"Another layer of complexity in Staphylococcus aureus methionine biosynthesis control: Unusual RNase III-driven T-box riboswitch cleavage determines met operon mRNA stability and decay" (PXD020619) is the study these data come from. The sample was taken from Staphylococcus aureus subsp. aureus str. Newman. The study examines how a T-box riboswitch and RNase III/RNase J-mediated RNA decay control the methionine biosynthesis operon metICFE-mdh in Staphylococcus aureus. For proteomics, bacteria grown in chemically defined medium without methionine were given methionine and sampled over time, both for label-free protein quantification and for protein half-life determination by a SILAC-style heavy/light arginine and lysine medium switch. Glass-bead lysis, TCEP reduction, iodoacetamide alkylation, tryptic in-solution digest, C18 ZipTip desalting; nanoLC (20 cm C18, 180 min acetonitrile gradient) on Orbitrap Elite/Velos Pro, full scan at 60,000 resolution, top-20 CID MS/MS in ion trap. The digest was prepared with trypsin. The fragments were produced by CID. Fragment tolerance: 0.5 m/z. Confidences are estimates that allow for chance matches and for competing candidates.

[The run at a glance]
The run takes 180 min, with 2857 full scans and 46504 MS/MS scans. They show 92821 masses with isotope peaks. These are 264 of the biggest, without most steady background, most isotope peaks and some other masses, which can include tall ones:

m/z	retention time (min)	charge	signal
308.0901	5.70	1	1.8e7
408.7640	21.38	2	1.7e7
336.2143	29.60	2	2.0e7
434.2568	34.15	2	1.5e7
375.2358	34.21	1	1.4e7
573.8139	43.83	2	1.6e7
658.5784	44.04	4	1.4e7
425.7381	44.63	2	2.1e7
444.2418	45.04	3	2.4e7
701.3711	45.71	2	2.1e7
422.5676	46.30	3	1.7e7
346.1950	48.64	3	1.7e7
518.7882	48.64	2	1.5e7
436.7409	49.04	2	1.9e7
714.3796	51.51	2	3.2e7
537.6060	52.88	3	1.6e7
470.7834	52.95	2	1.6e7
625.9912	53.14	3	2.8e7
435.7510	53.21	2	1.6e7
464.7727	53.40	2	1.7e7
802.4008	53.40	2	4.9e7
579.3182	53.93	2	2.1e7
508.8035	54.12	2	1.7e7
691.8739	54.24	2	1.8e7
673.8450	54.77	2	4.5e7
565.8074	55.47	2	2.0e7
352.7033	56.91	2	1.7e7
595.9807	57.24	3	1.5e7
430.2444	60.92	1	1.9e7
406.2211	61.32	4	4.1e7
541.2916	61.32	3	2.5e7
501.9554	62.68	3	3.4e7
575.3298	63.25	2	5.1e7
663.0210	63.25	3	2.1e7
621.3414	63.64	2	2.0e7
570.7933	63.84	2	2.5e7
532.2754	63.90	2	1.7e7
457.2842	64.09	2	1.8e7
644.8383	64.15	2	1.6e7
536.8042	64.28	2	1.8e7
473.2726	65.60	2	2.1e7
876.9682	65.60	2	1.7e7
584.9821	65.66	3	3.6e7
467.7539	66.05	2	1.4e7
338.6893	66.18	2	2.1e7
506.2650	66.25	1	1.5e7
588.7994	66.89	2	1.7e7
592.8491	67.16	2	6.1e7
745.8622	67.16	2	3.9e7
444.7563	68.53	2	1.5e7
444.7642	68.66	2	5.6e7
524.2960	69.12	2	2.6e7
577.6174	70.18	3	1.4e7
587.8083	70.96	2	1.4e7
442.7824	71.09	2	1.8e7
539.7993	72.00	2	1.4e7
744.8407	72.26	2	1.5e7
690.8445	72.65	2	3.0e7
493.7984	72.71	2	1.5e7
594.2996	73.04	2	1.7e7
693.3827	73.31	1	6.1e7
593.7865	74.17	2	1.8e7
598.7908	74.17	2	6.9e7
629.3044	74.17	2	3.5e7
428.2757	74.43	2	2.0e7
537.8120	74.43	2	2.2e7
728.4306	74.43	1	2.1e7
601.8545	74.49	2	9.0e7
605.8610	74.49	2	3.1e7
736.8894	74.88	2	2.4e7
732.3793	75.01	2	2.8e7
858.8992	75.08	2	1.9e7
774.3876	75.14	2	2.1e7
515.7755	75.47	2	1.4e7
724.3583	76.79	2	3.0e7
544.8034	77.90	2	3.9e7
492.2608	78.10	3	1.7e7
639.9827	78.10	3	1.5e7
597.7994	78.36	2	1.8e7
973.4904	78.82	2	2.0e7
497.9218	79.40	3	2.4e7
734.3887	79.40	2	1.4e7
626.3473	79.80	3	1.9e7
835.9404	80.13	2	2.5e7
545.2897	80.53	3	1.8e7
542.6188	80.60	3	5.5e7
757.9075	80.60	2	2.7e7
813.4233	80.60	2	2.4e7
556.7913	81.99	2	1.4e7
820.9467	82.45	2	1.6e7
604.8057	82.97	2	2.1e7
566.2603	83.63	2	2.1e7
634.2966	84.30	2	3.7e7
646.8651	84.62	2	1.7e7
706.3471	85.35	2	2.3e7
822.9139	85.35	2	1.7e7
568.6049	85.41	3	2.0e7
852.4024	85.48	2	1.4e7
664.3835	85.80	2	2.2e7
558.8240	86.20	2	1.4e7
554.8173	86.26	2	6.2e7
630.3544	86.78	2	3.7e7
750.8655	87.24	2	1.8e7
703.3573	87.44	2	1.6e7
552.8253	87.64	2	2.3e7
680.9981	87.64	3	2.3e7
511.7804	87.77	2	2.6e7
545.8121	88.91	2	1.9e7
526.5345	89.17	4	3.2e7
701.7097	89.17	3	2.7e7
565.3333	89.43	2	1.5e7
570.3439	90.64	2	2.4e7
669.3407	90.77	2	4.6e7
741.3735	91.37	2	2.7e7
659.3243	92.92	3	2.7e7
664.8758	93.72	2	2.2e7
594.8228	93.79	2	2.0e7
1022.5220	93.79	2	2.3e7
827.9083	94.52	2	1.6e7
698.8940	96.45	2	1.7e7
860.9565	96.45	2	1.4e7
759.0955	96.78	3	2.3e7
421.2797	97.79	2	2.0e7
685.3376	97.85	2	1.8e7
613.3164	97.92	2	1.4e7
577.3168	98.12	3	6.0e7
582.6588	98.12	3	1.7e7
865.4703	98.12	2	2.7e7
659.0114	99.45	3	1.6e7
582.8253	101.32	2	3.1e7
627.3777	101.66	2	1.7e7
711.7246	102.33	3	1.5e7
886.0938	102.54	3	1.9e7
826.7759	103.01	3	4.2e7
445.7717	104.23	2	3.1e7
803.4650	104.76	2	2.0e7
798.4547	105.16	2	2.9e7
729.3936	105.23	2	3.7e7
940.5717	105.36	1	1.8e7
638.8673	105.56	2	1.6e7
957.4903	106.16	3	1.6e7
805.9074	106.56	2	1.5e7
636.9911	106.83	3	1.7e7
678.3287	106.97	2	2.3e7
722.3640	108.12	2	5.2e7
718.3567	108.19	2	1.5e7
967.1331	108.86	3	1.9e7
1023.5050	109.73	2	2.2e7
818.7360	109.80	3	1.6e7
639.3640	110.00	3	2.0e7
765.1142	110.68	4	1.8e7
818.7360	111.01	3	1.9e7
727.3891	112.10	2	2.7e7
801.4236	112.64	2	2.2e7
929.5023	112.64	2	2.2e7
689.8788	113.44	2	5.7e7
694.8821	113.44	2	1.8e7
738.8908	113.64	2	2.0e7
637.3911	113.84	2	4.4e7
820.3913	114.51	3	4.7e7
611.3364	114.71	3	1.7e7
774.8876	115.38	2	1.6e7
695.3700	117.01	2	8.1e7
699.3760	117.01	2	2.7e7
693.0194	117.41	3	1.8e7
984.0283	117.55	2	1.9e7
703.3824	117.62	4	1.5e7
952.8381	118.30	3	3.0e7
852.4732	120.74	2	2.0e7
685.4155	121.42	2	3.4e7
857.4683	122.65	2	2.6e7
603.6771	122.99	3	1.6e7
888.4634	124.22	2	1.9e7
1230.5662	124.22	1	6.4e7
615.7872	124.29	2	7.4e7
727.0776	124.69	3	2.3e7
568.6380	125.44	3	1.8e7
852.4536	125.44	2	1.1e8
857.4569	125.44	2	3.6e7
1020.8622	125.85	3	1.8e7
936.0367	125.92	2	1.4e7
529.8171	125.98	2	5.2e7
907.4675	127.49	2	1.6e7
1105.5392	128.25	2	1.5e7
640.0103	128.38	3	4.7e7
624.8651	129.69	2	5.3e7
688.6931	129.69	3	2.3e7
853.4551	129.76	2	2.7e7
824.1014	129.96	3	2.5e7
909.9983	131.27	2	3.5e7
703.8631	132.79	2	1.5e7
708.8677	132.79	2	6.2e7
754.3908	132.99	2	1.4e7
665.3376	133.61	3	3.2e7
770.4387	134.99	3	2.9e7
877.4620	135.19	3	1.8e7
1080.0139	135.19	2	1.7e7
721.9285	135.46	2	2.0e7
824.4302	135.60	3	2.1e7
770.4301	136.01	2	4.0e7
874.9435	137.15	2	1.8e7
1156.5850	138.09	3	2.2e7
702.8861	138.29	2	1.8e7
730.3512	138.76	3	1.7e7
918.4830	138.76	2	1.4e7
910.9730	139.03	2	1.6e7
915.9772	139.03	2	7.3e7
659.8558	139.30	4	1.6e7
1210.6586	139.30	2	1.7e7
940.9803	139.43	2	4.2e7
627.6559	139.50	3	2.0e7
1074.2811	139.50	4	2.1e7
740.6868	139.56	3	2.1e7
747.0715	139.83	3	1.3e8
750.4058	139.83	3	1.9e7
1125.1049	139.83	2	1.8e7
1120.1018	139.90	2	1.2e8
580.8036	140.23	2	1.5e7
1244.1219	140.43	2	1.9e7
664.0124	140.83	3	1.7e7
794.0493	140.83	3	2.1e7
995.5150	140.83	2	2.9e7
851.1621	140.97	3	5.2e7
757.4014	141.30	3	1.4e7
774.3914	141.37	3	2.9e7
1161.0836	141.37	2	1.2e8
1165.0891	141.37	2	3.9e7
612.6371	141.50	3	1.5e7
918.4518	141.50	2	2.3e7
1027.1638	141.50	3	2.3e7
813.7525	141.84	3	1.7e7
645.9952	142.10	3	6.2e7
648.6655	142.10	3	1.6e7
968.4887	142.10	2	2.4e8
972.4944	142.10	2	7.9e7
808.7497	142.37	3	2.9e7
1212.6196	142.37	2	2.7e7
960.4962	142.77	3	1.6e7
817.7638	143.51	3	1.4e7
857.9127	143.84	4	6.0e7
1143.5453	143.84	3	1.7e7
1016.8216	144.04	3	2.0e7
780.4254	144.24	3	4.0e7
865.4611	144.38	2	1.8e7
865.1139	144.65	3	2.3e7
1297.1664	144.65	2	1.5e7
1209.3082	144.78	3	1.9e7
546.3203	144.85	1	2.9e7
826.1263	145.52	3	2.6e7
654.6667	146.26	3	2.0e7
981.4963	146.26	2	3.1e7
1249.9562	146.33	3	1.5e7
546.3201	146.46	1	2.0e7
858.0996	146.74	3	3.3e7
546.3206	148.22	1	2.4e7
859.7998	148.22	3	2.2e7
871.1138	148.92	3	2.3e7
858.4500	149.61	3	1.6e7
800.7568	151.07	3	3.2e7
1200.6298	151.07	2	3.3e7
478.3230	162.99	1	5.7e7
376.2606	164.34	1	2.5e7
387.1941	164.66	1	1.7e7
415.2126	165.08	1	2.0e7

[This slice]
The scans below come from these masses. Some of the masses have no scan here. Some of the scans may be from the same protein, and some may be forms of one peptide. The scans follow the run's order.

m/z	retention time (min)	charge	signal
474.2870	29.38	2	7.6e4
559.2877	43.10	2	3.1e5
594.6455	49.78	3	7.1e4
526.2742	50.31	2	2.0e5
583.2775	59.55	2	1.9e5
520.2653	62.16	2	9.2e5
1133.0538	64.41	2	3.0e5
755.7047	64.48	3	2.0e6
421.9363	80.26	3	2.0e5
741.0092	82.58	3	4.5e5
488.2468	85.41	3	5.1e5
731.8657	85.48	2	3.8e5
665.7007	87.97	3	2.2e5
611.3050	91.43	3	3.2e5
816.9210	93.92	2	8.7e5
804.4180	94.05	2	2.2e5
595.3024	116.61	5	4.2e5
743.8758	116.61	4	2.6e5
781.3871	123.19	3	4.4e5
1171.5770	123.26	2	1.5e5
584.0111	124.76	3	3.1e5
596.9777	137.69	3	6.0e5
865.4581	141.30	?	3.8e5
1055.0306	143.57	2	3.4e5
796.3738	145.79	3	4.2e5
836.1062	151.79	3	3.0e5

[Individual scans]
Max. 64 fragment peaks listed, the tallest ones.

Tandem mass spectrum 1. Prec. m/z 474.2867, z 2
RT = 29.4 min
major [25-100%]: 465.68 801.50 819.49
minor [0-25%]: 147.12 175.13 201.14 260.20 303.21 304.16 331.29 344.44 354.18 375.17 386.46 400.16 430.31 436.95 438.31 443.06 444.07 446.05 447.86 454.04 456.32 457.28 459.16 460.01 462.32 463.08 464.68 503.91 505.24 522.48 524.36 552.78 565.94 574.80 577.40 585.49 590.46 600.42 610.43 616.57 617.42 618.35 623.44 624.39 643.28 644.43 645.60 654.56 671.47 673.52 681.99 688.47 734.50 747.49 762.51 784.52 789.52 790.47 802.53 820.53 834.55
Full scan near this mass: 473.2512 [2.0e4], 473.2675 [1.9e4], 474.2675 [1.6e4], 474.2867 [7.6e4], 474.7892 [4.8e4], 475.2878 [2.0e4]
Peak labels: p-H2O++ = 465.68; y_8 = 819.49; b_8 = 801.50; b_7 or y_6-NH3 = 688.47; y_4 = 430.31; y_8 iso1 = 820.53; y_3 = 331.29; b_6 = 617.42; y_7 = 762.51; y_5 = 577.40; b_7-NH3 = 671.47; y_2 = 260.20; b_8-NH3 = 784.52; y_1 = 147.12; b_6-NH3 = 600.42; b_4-NH3 = 354.18
Sequences that fit:
* KGGQFVALK (0.99)

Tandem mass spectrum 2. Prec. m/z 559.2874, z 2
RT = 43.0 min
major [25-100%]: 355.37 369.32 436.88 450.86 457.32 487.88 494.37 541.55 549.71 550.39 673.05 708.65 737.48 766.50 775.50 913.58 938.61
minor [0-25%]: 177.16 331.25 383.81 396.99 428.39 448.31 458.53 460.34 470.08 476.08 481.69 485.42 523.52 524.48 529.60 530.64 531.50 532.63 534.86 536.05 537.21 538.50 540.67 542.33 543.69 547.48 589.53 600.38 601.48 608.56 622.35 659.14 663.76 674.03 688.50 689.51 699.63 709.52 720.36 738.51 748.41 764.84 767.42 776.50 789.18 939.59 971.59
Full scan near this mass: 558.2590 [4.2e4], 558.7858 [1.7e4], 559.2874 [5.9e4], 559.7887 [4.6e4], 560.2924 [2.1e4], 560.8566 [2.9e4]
Peak labels: y_8++ = 457.32; y_7 = 766.50; y_6++ = 355.37; y_4 = 494.37; p-H2O++ = 550.39; y_8 = 913.58; y_7-H2O = 748.41; y_7 iso1 = 767.42; y_5 = 622.35; a_2 = 177.16; y_7++ = 383.81; b_9 = 971.59
Sequences that fit:
* GFFGSKPYSK (0.99)

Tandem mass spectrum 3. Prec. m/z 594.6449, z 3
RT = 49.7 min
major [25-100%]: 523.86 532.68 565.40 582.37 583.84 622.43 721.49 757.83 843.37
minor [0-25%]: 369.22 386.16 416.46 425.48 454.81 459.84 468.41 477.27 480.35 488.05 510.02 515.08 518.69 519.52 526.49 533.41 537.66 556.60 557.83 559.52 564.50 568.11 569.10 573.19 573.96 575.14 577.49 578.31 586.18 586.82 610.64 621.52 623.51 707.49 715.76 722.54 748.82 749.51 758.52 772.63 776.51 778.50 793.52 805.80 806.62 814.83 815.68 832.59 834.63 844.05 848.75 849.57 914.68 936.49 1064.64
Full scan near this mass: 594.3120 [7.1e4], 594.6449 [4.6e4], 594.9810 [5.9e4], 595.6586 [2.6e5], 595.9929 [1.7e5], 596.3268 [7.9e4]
Peak labels: y_10++ = 523.86; y_5 = 573.19; b_16++ = 814.83; b_8 = 849.57; b_8-H2O++ or y_8++ = 416.46; y_15++ = 806.62; b_8++ = 425.48
Sequences that fit:
* LGIHTTLITGDSEMTGK[Label:13C(6)15N(2)] (0.95)

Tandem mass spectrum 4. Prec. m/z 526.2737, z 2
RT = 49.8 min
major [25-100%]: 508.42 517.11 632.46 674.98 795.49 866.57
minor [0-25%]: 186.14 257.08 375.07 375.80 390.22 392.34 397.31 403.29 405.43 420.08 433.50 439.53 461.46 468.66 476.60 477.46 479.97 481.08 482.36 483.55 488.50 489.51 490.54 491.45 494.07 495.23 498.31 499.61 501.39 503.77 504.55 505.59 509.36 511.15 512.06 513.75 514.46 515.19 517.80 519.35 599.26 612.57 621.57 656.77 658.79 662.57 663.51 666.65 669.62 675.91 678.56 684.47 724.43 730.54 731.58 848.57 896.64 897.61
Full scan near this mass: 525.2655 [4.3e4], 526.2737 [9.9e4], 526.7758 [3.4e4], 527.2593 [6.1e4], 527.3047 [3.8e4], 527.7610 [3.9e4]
Peak labels: p-H2O++ = 517.11; y_6 = 632.46; y_8 = 866.57; y_7 = 795.49; y_5 = 519.35; y_4 = 390.22; b_4-NH3 = 403.29; b_3 = 257.08; b_2 = 186.14; a_4 = 392.34
Sequences that fit:
* ANAYLESVGK (0.99)

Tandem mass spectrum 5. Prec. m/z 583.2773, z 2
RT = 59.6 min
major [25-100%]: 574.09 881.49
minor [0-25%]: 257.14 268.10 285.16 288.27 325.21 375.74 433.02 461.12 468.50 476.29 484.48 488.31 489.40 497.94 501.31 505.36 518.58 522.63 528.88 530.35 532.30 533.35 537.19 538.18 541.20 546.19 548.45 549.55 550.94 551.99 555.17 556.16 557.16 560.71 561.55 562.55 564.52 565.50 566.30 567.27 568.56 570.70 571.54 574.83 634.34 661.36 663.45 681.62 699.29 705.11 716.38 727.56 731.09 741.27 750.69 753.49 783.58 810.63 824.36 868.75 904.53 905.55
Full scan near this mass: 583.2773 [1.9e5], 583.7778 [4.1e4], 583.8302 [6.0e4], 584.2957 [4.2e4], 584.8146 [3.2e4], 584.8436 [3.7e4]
Peak labels: y_7 = 881.49; p-H2O++ = 574.09; a_2 = 257.14; y_5 = 661.36; b_2 = 285.16; y_6 = 824.36; y_4 = 532.30; b_3-NH3 = 325.21; b_4-NH3 = 488.31; b_6-NH3 = 716.38; b_2-NH3 = 268.10; b_4 = 505.36; b_5 = 634.34
Sequences that fit:
* [Carbamidomethyl]-NLGYEVEER (0.75)

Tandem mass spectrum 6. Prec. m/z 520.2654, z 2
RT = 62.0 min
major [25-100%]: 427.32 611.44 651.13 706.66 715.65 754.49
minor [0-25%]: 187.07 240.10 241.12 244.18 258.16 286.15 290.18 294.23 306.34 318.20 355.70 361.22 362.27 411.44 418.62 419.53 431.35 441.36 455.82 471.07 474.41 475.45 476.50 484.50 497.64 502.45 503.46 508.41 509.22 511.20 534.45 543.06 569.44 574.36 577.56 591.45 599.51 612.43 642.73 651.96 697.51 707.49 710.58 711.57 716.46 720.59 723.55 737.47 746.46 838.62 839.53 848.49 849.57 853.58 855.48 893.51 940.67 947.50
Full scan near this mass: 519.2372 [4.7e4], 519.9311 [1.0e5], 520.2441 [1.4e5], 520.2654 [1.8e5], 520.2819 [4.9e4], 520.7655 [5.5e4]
Peak labels: y_6 = 754.49; y_7++ = 427.32; p-H2O++ = 511.20; y_7 = 853.58; y_5 = 697.51; b_8 = 893.51; y_4 = 569.44; y_3 = 441.36; b_6 = 599.51; b_2 = 187.07; b_3 = 286.15; y_2 = 294.23; y_6-NH3 = 737.47; b_7 = 746.46; a_3 = 258.16
Sequences that fit:
* GEVGQQFFK (0.95)

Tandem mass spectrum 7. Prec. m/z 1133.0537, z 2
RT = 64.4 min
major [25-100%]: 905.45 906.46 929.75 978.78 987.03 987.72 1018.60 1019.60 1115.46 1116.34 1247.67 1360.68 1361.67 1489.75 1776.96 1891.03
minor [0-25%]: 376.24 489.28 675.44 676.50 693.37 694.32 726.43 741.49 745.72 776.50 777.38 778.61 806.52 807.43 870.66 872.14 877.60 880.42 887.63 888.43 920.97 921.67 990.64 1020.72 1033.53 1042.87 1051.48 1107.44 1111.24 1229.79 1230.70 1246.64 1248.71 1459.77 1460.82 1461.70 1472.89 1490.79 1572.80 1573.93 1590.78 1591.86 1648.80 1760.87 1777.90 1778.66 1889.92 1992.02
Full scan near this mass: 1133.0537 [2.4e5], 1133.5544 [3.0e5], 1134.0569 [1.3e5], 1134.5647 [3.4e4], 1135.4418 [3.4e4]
Peak labels: b_8 = 1018.60; b_7 or y_8 = 905.45; y_16++ = 929.75; y_17++ = 987.03; y_9 = 1019.60; y_11 = 1247.67; y_12 = 1360.68; y_12 iso1 = 1361.67; b_12 = 1489.75; b_15 = 1776.96; b_16 iso1 = 1891.03; y_11 iso1 = 1248.71; b_16 = 1889.92; y_7 = 776.50; y_13 = 1459.77; y_11-NH3 = 1230.70; b_5 = 693.37; b_15 iso1 = 1777.90; b_12 iso1 = 1490.79; b_6 = 806.52; y_6 = 675.44; b_10 = 1246.64; y_3 = 376.24; y_4 = 489.28; b_5 iso1 = 694.32; y_9 iso1 = 1020.72; a_8 = 990.64; b_7-NH3 = 888.43; y_14 or b_13-H2O = 1572.80; b_13 = 1590.78; b_13 iso1 = 1591.86; y_7 iso1 = 777.38; y_13 iso1 = 1460.82; b_12++ = 745.72
Sequences that fit:
* YEDREIVINNNETGEITQK (0.99)

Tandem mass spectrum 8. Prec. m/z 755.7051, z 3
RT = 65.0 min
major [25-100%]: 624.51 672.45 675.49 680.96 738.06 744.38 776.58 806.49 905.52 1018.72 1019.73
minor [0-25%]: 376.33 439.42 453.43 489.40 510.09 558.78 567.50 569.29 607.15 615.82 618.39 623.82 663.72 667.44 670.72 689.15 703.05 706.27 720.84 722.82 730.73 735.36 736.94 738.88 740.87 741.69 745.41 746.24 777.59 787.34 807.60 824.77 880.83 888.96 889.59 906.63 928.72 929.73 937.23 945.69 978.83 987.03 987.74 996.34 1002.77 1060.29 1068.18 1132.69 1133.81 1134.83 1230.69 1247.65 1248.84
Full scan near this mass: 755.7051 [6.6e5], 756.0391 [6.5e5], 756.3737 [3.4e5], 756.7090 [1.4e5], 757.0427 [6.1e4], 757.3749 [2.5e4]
Same neutral mass as scan 7, at another charge. Recurring here: scan 7's b_6, b_8, y_3, y_4, y_6, y_7, y_11 and y_16++.
Peak labels: y_8 or b_7 = 905.52; y_12++ or b_11++ = 680.96; y_7 = 776.58; b_8 = 1018.72; y_6 = 675.49; b_6 = 806.49; b_8 iso1 = 1019.73; b_16++ = 945.69; y_3 = 376.33; y_11 = 1247.65; y_13++ = 730.73; b_9 = 1132.69; b_17++ = 996.34; b_18++ = 1060.29; y_4 = 489.40; y_5 = 618.39; b_10++ = 623.82; b_15++ = 888.96; y_11 iso1 = 1248.84; b_7++ or y_8++ = 453.43; y_11-NH3 = 1230.69; b_6 iso1 = 807.60; y_17++ or b_17-H2O++ = 987.03; b_14++ = 824.77; b_9 iso1 = 1133.81; y_7 iso1 = 777.59; y_16++ = 929.73; y_10++ = 567.50
Sequences that fit:
* YEDREIVINNNETGEITQK (0.99)

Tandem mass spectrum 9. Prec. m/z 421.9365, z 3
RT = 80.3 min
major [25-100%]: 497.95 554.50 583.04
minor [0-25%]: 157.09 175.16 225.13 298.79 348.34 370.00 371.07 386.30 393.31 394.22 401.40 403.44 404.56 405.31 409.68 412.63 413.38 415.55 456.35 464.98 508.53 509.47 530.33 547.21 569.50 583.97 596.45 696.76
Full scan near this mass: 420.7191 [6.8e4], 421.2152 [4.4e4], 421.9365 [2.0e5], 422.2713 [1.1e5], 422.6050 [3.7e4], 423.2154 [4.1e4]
Peak labels: y_10++ = 583.04; y_9++ = 554.50; y_8++ = 497.95; y_9+++ = 370.00; y_7++ = 404.56; y_5 = 596.45; y_6++ = 348.34; y_5++ = 298.79; b_2 = 157.09
Sequences that fit:
* VGLWLVPKPVR (0.50)
* VGLWIVPKPVR (0.50)
I/L variants: identical fragment masses.

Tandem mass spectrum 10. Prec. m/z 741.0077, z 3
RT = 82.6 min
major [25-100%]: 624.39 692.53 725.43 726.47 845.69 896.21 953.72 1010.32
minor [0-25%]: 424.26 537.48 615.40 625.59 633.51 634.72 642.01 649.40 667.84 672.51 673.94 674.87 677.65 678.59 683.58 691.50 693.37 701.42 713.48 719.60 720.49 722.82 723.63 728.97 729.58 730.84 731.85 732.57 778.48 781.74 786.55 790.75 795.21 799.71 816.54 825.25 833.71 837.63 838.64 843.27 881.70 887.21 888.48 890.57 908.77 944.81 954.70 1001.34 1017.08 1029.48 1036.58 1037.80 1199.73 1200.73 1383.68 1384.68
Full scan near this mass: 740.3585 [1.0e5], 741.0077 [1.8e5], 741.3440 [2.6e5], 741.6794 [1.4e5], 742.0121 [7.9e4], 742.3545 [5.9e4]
Peak labels: y_6 = 725.43; y_8 or y_16++ = 953.72; b_12++ = 692.53; y_17++ = 1010.32; y_6 iso1 = 726.47; y_15++ = 896.21; y_5 = 624.39; y_14++ = 845.69; b_12-H2O++ = 683.58; y_13++ = 795.21; y_7 = 838.64; y_16-H2O++ = 944.81; b_14++ = 799.71; y_15-H2O++ = 887.21; y_12++ = 713.48; y_17-H2O++ = 1001.34; b_12 = 1383.68; b_15++ = 843.27; b_16-H2O++ = 890.57; y_3 = 424.26; b_6 = 633.51; y_4 = 537.48; b_12 iso1 = 1384.68; b_6-H2O = 615.40; y_11++ = 649.40; b_7-H2O = 778.48
Sequences that fit:
* SDIDTTYKDDNDITSIYNK (0.99)

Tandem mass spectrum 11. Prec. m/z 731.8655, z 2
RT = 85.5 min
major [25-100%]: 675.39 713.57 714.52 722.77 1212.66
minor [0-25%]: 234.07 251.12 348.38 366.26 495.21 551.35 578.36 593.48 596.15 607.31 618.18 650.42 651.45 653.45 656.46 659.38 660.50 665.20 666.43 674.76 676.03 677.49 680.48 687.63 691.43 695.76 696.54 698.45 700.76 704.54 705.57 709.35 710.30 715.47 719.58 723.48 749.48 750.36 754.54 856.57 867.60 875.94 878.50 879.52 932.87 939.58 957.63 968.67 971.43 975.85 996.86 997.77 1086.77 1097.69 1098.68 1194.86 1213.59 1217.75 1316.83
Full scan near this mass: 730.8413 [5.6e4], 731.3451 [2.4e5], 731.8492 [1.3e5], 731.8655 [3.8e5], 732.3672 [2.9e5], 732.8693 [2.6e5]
Peak labels: y_10 = 1212.66; y_11++ = 675.39; p-H2O++ = 722.77; y_9 = 1097.69; y_8 = 968.67; b_2 = 251.12; y_7 = 867.60; y_6 = 754.54; y_10 iso1 = 1213.59; b_6 = 709.35; b_10 = 1217.75; b_7 = 856.57; b_11 = 1316.83; b_3 = 366.26; b_9 = 1086.77; b_4 = 495.21; b_5-H2O = 578.36; b_6 iso1 = 710.30; b_6-H2O = 691.43; b_8 = 957.63; b_3-H2O = 348.38; y_9 iso1 = 1098.68; b_8-H2O = 939.58
Sequences that fit:
* LHDETLFTEMVK (0.99)

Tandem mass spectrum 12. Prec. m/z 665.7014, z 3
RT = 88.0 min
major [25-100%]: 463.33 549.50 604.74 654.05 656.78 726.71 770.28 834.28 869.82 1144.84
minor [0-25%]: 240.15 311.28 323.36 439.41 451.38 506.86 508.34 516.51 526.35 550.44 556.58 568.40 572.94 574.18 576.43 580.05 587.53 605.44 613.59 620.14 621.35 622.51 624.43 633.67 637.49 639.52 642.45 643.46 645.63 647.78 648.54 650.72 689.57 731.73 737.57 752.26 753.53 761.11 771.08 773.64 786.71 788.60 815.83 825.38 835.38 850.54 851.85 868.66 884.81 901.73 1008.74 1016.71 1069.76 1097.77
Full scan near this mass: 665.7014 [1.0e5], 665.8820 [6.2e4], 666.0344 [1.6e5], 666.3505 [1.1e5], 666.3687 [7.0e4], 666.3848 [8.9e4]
Peak labels: y_13++ or b_7 = 770.28; y_15++ = 869.82; y_9++ = 549.50; y_12++ = 726.71; y_14++ = 834.28; y_10++ = 613.59; y_15+++ = 580.05; b_7-H2O = 752.26; y_7++ = 451.38; y_5++ = 323.36; y_9 = 1097.77; b_2-H2O = 240.15
Sequences that fit:
* EQAQSLIQPVKQEILDR (0.99)

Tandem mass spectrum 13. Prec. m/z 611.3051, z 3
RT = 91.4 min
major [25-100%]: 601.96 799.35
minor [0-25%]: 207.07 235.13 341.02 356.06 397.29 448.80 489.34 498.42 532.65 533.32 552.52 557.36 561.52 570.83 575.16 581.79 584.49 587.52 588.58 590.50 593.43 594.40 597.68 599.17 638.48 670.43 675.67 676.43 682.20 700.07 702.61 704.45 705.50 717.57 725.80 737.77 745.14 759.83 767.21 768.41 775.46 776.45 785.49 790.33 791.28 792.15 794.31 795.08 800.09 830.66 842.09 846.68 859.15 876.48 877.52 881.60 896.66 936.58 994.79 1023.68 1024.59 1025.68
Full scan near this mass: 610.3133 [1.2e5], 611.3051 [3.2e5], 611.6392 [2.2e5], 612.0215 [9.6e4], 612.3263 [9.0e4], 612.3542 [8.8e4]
Peak labels: y_6 or y_13++ = 799.35; y_12++ = 725.80; y_13-H2O++ = 790.33; y_4 = 557.36; y_7++ = 448.80; y_5 = 670.43; b_2 = 235.13; b_10++ = 581.79; b_8 = 936.58; y_9++ = 570.83; y_3 = 397.29
Sequences that fit:
* SFFSSK[Label:13C(6)15N(2)]EDPELC[Carbamidomethyl]VLR[Label:13C(6)15N(4)] (0.99)

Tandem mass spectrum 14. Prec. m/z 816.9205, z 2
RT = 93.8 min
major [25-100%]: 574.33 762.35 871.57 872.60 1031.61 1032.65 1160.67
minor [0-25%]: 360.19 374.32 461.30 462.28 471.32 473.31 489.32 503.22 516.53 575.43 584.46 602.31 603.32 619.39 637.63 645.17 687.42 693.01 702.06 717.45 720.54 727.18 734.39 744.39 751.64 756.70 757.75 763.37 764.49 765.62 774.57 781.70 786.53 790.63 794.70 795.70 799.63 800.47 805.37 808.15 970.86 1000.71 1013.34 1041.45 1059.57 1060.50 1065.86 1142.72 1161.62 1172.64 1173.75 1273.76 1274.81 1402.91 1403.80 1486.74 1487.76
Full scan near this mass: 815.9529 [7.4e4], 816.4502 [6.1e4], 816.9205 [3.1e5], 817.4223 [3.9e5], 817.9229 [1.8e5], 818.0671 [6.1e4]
Peak labels: y_8 = 871.57; y_9 = 1031.61; y_9 iso1 = 1032.65; b_6 = 762.35; y_10 = 1160.67; y_8 iso1 = 872.60; y_5 or a_5 = 574.33; y_4 = 461.30; y_11 = 1273.76; y_12++ = 702.06; b_5 = 602.31; y_10 iso1 = 1161.62; b_10 = 1172.64; b_4 = 473.31; b_6 iso1 = 763.37; b_3 = 360.19; b_10 iso1 = 1173.75; y_12 = 1402.91; y_7 = 774.57; y_11 iso1 = 1274.81; b_9 = 1059.57; p-H2O++ = 808.15; b_6-H2O = 744.39; y_9++ = 516.53; b_9 iso1 = 1060.50; b_9-H2O = 1041.45; y_13++ = 751.64; b_13 = 1486.74; y_10-H2O = 1142.72; b_13 iso1 = 1487.76; y_6 = 687.42; y_4 iso1 = 462.28; b_5 iso1 = 603.32; y_12 iso1 = 1403.80; b_5-H2O = 584.46; a_6 = 734.39; y_3 = 374.32
Sequences that fit:
* MVELEC[Carbamidomethyl]PSIISQVK (0.99)

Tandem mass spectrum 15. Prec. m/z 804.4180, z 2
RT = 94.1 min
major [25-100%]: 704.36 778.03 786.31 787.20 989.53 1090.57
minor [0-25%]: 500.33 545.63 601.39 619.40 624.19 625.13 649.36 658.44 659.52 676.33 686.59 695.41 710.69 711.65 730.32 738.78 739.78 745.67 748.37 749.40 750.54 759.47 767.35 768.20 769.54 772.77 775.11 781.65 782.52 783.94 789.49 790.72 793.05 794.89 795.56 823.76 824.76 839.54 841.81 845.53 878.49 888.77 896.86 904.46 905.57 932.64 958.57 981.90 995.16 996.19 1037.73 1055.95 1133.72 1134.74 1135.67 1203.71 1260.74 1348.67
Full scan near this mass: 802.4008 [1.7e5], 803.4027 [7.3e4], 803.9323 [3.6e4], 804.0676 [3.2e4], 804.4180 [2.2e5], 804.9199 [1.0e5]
Peak labels: y_10 = 989.53; y_11 = 1090.57; y_14++ = 704.36; y_9 = 932.64; y_8 = 845.53; y_13 = 1260.74; b_6-H2O = 601.39; y_7 = 730.32; p-H2O++ = 795.56; y_6 = 659.52; b_9 = 878.49; b_5-H2O = 500.33; b_7-H2O = 658.44; b_6 = 619.40; b_7 = 676.33; b_14 = 1348.67; y_12 = 1203.71
Sequences that fit:
* VTFGLTGSDANDGIIK (0.99)

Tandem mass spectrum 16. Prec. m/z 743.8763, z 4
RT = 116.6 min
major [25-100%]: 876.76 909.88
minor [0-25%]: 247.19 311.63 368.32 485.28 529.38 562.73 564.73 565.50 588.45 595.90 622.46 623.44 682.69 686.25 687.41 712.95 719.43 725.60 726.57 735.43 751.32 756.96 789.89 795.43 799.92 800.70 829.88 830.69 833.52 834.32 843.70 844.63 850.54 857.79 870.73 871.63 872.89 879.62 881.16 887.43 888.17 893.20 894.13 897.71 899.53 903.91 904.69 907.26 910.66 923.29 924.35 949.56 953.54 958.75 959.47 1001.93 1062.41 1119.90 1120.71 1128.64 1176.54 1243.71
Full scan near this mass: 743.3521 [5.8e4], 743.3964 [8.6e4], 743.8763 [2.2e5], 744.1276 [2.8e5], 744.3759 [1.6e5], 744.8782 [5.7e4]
Peak labels: y_22+++ = 909.88; y_21+++ = 876.76; y_23+++ = 958.75; b_19++ = 1119.90; y_13++ = 843.70; y_19+++ = 795.43; y_14++ = 893.20; y_3 = 485.28; y_6 = 850.54; y_15++ = 949.56; y_8 = 1128.64; b_2 = 247.19; y_5 = 735.43; y_9 = 1243.71; y_12++ = 799.92
Sequences that fit:
* VFVEDDRLTLVSLNKDYDDLHFYR (0.99)

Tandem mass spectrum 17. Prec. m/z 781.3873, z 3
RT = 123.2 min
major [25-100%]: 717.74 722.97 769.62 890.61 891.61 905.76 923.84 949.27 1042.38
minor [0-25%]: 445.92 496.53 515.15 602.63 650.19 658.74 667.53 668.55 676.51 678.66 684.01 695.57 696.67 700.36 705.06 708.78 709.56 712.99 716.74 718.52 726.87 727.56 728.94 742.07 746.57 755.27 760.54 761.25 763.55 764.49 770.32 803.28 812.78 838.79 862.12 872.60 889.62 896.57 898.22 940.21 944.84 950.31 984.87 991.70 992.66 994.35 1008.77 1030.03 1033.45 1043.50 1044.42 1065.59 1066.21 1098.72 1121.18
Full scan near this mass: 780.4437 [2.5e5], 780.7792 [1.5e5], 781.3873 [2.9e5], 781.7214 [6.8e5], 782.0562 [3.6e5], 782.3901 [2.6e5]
Peak labels: y_17++ = 949.27; y_8 = 890.61; y_18++ = 1042.38; y_16++ = 905.76; y_8 iso1 = 891.61; y_9 = 991.70; y_8++ = 445.92; b_13++ = 726.87; b_12-H2O++ = 667.53; b_12++ = 676.51; y_14++ = 812.78; y_19+++ = 728.94; y_9++ = 496.53; y_15++ = 862.12; b_16++ = 889.62; y_12++ = 700.36; y_9 iso1 = 992.66; y_8-H2O = 872.60; y_6 = 678.66; b_20++ = 1098.72; y_20++ = 1121.18
Sequences that fit:
* TGTWSSVSHFNFTPDLITFGK (0.99)

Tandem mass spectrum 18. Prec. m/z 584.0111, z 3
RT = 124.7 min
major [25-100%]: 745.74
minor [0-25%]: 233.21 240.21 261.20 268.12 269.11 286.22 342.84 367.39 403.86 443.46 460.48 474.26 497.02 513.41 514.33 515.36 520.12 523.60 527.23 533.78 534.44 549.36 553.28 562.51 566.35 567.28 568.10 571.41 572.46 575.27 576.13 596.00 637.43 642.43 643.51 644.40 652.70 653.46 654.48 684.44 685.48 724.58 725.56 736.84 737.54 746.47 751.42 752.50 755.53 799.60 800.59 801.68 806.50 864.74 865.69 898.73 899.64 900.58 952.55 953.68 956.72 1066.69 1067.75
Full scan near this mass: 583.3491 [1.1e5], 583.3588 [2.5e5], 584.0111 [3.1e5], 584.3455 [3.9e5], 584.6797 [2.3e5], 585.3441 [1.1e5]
Peak labels: y_12++ = 745.74; y_4 = 571.41; b_9++ = 533.78; y_5 = 684.44; y_4 iso1 = 572.46; b_2 = 261.20; a_2 = 233.21; b_8 = 953.68; y_4++ = 286.22; b_9 = 1066.69; y_3 = 474.26; y_5++ = 342.84; b_4 = 514.33; b_9 iso1 = 1067.75; y_5 iso1 = 685.48
Sequences that fit:
* IFPRPIDNILPIWR (0.99)

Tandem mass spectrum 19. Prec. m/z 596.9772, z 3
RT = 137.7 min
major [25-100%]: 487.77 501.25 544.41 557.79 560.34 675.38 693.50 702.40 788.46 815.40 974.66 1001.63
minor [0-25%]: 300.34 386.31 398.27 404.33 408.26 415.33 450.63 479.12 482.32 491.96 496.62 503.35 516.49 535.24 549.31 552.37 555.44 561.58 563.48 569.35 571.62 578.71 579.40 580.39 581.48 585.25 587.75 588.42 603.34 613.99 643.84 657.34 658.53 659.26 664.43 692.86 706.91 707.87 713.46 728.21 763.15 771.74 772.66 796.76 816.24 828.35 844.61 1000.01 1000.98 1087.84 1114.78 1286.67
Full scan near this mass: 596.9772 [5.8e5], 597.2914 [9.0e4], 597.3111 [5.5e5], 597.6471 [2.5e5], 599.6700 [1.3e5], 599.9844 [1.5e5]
Peak labels: y_6 = 675.38; b_6 = 702.40; b_8++ = 501.25; b_7 = 815.40; y_8 = 974.66; y_7 = 788.46; b_9++ = 557.79; y_5 = 560.34; b_8 = 1001.63; b_12++ = 693.50; y_9++ = 544.41; y_8++ = 487.77; b_5 = 603.34; b_7++ = 408.26; y_3 = 404.33; b_11++ = 643.84; y_6-H2O = 657.34; y_4 = 503.35; b_7 iso1 = 816.24; b_11 = 1286.67; y_6-H2O iso1 = 658.53; b_9 = 1114.78
Sequences that fit:
* [Delta:H(2)C(2)]-LGYDQVLWLDGVEQK (0.75)

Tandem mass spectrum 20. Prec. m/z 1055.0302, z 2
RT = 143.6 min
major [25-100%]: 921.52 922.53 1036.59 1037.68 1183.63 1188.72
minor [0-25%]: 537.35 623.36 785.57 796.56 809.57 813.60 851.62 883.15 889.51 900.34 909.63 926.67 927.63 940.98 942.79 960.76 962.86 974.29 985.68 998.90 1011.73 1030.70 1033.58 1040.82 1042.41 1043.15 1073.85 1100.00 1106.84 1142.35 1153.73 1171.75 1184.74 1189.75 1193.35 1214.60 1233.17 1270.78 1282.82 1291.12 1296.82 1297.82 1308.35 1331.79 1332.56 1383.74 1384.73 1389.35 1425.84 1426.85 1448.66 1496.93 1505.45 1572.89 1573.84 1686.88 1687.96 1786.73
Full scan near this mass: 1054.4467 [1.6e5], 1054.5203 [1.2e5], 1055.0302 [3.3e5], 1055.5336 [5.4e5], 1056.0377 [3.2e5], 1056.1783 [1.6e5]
Peak labels: y_8 = 921.52; b_10 = 1188.72; y_9 = 1036.59; y_8 iso1 = 922.53; y_10 = 1183.63; y_9 iso1 = 1037.68; b_10 iso1 = 1189.75; y_11 = 1296.82; y_14 = 1686.88; y_12 = 1425.84; y_11 iso1 = 1297.82; b_7 = 813.60; y_10 iso1 = 1184.74; y_17++ = 998.90; y_13 = 1572.89; y_13 iso1 = 1573.84; y_14 iso1 = 1687.96; b_8 = 926.67; y_12 iso1 = 1426.85; b_10-NH3 = 1171.75; b_7-NH3 = 796.56; b_9 = 1073.85; y_5 = 623.36; b_5 = 537.35; b_8-NH3 = 909.63; b_8 iso1 = 927.63; a_7 = 785.57
Sequences that fit:
* LPLVNFELFDPSNFEEAK (0.99)

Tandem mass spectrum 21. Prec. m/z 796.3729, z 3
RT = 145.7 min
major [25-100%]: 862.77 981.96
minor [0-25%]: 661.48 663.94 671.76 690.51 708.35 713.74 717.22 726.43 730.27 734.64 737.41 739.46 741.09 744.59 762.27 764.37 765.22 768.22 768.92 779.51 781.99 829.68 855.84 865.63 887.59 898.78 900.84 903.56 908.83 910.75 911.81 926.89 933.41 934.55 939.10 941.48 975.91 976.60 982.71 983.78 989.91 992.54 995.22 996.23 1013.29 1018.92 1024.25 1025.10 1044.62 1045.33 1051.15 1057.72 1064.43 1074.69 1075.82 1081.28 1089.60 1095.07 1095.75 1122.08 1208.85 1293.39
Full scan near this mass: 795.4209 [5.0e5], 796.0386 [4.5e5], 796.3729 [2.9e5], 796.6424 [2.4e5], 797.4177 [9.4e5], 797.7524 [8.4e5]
Peak labels: -
Sequences that fit: unassigned

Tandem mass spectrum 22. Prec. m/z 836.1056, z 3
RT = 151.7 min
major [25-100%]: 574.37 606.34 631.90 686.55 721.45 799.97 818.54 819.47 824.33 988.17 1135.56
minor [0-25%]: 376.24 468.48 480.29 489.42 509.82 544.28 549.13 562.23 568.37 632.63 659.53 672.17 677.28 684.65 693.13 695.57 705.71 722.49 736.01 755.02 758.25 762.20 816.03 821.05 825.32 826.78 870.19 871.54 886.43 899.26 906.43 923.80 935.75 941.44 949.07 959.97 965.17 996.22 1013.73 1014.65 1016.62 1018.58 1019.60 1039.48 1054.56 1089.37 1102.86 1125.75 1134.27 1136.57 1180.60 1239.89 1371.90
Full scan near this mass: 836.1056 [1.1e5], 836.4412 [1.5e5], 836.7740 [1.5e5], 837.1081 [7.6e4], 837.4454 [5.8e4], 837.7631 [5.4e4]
Peak labels: -
Sequences that fit: not identified

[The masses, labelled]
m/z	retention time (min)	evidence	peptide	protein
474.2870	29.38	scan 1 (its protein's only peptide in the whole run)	KGGQFVALK	rsmG (rests on one peptide)
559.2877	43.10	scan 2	GFFGSKPYSK	ung
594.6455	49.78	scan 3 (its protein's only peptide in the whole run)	LGIHTTLITGDSEMTGK[Label:13C(6)15N(2)]	czrC (rests on one peptide)
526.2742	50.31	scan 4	ANAYLESVGK	ung
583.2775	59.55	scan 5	[Carbamidomethyl]-NLGYEVEER (uncertain)	ilvE, if the peptide is right
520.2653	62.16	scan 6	GEVGQQFFK	Thiol-disulphide oxidoreductase, DCC family protein (A0A0H3K9P4)
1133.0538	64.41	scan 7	YEDREIVINNNETGEITQK	ilvE
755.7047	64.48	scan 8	YEDREIVINNNETGEITQK	ilvE
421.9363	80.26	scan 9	VGLWLVPKPVR (I or L uncertain)	Thiol-disulphide oxidoreductase, DCC family protein (A0A0H3K9P4)
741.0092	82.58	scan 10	SDIDTTYKDDNDITSIYNK	Phage cI-like repressor (A0A0H3KDZ7)
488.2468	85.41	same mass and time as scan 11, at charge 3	LHDETLFTEMVK	Phage cI-like repressor (A0A0H3KDZ7)
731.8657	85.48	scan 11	LHDETLFTEMVK	Phage cI-like repressor (A0A0H3KDZ7)
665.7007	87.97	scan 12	EQAQSLIQPVKQEILDR	cinA
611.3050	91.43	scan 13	SFFSSK[Label:13C(6)15N(2)]EDPELC[Carbamidomethyl]VLR[Label:13C(6)15N(4)]	Pyridoxamine 5'-phosphate oxidase N-terminal domain-containing protein (A0A0H3KET0)
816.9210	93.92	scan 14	MVELEC[Carbamidomethyl]PSIISQVK	Uncharacterized protein (A0A0H3K8B5)
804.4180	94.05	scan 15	VTFGLTGSDANDGIIK	(S)-3-amino-2-methylpropionate transaminase (A0A0H3KF96)
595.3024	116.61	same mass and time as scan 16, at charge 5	VFVEDDRLTLVSLNKDYDDLHFYR	Phage cI-like repressor (A0A0H3KDZ7)
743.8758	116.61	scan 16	VFVEDDRLTLVSLNKDYDDLHFYR	Phage cI-like repressor (A0A0H3KDZ7)
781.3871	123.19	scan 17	TGTWSSVSHFNFTPDLITFGK	(S)-3-amino-2-methylpropionate transaminase (A0A0H3KF96)
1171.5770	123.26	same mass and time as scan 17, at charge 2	TGTWSSVSHFNFTPDLITFGK	(S)-3-amino-2-methylpropionate transaminase (A0A0H3KF96)
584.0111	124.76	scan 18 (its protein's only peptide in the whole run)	IFPRPIDNILPIWR	Luciferase-like monooxygenase (A0A0H3K666) (rests on one peptide)
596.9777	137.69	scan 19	[Delta:H(2)C(2)]-LGYDQVLWLDGVEQK (uncertain)	ilvE, if the peptide is right
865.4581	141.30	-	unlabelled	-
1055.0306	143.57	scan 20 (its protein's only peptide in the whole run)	LPLVNFELFDPSNFEEAK	Uncharacterized protein (A0A0H3KAC4) (rests on one peptide)
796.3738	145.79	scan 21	unlabelled	-
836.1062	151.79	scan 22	unlabelled	-

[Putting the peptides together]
- Scans 2 and 4: 2 peptides of Uracil-DNA glycosylase (ung, A6QEN4). These scans cover residues 189-208 of its 218 residues.
- Scans 6 and 9: 2 peptides of Thiol-disulphide oxidoreductase, DCC family protein (NWMN_2044, A0A0H3K9P4). These scans cover residues 36-44 and 86-96 of its 137 residues.
- Scans 10, 11 and 16: 3 peptides of Phage cI-like repressor (NWMN_1921, A0A0H3KDZ7). These scans cover residues 65-83, 137-148 and 202-225 of its 237 residues.
- Scans 15 and 17: 2 peptides of (S)-3-amino-2-methylpropionate transaminase (NWMN_2501, A0A0H3KF96). These scans cover residues 118-133 and 268-288 of its 457 residues.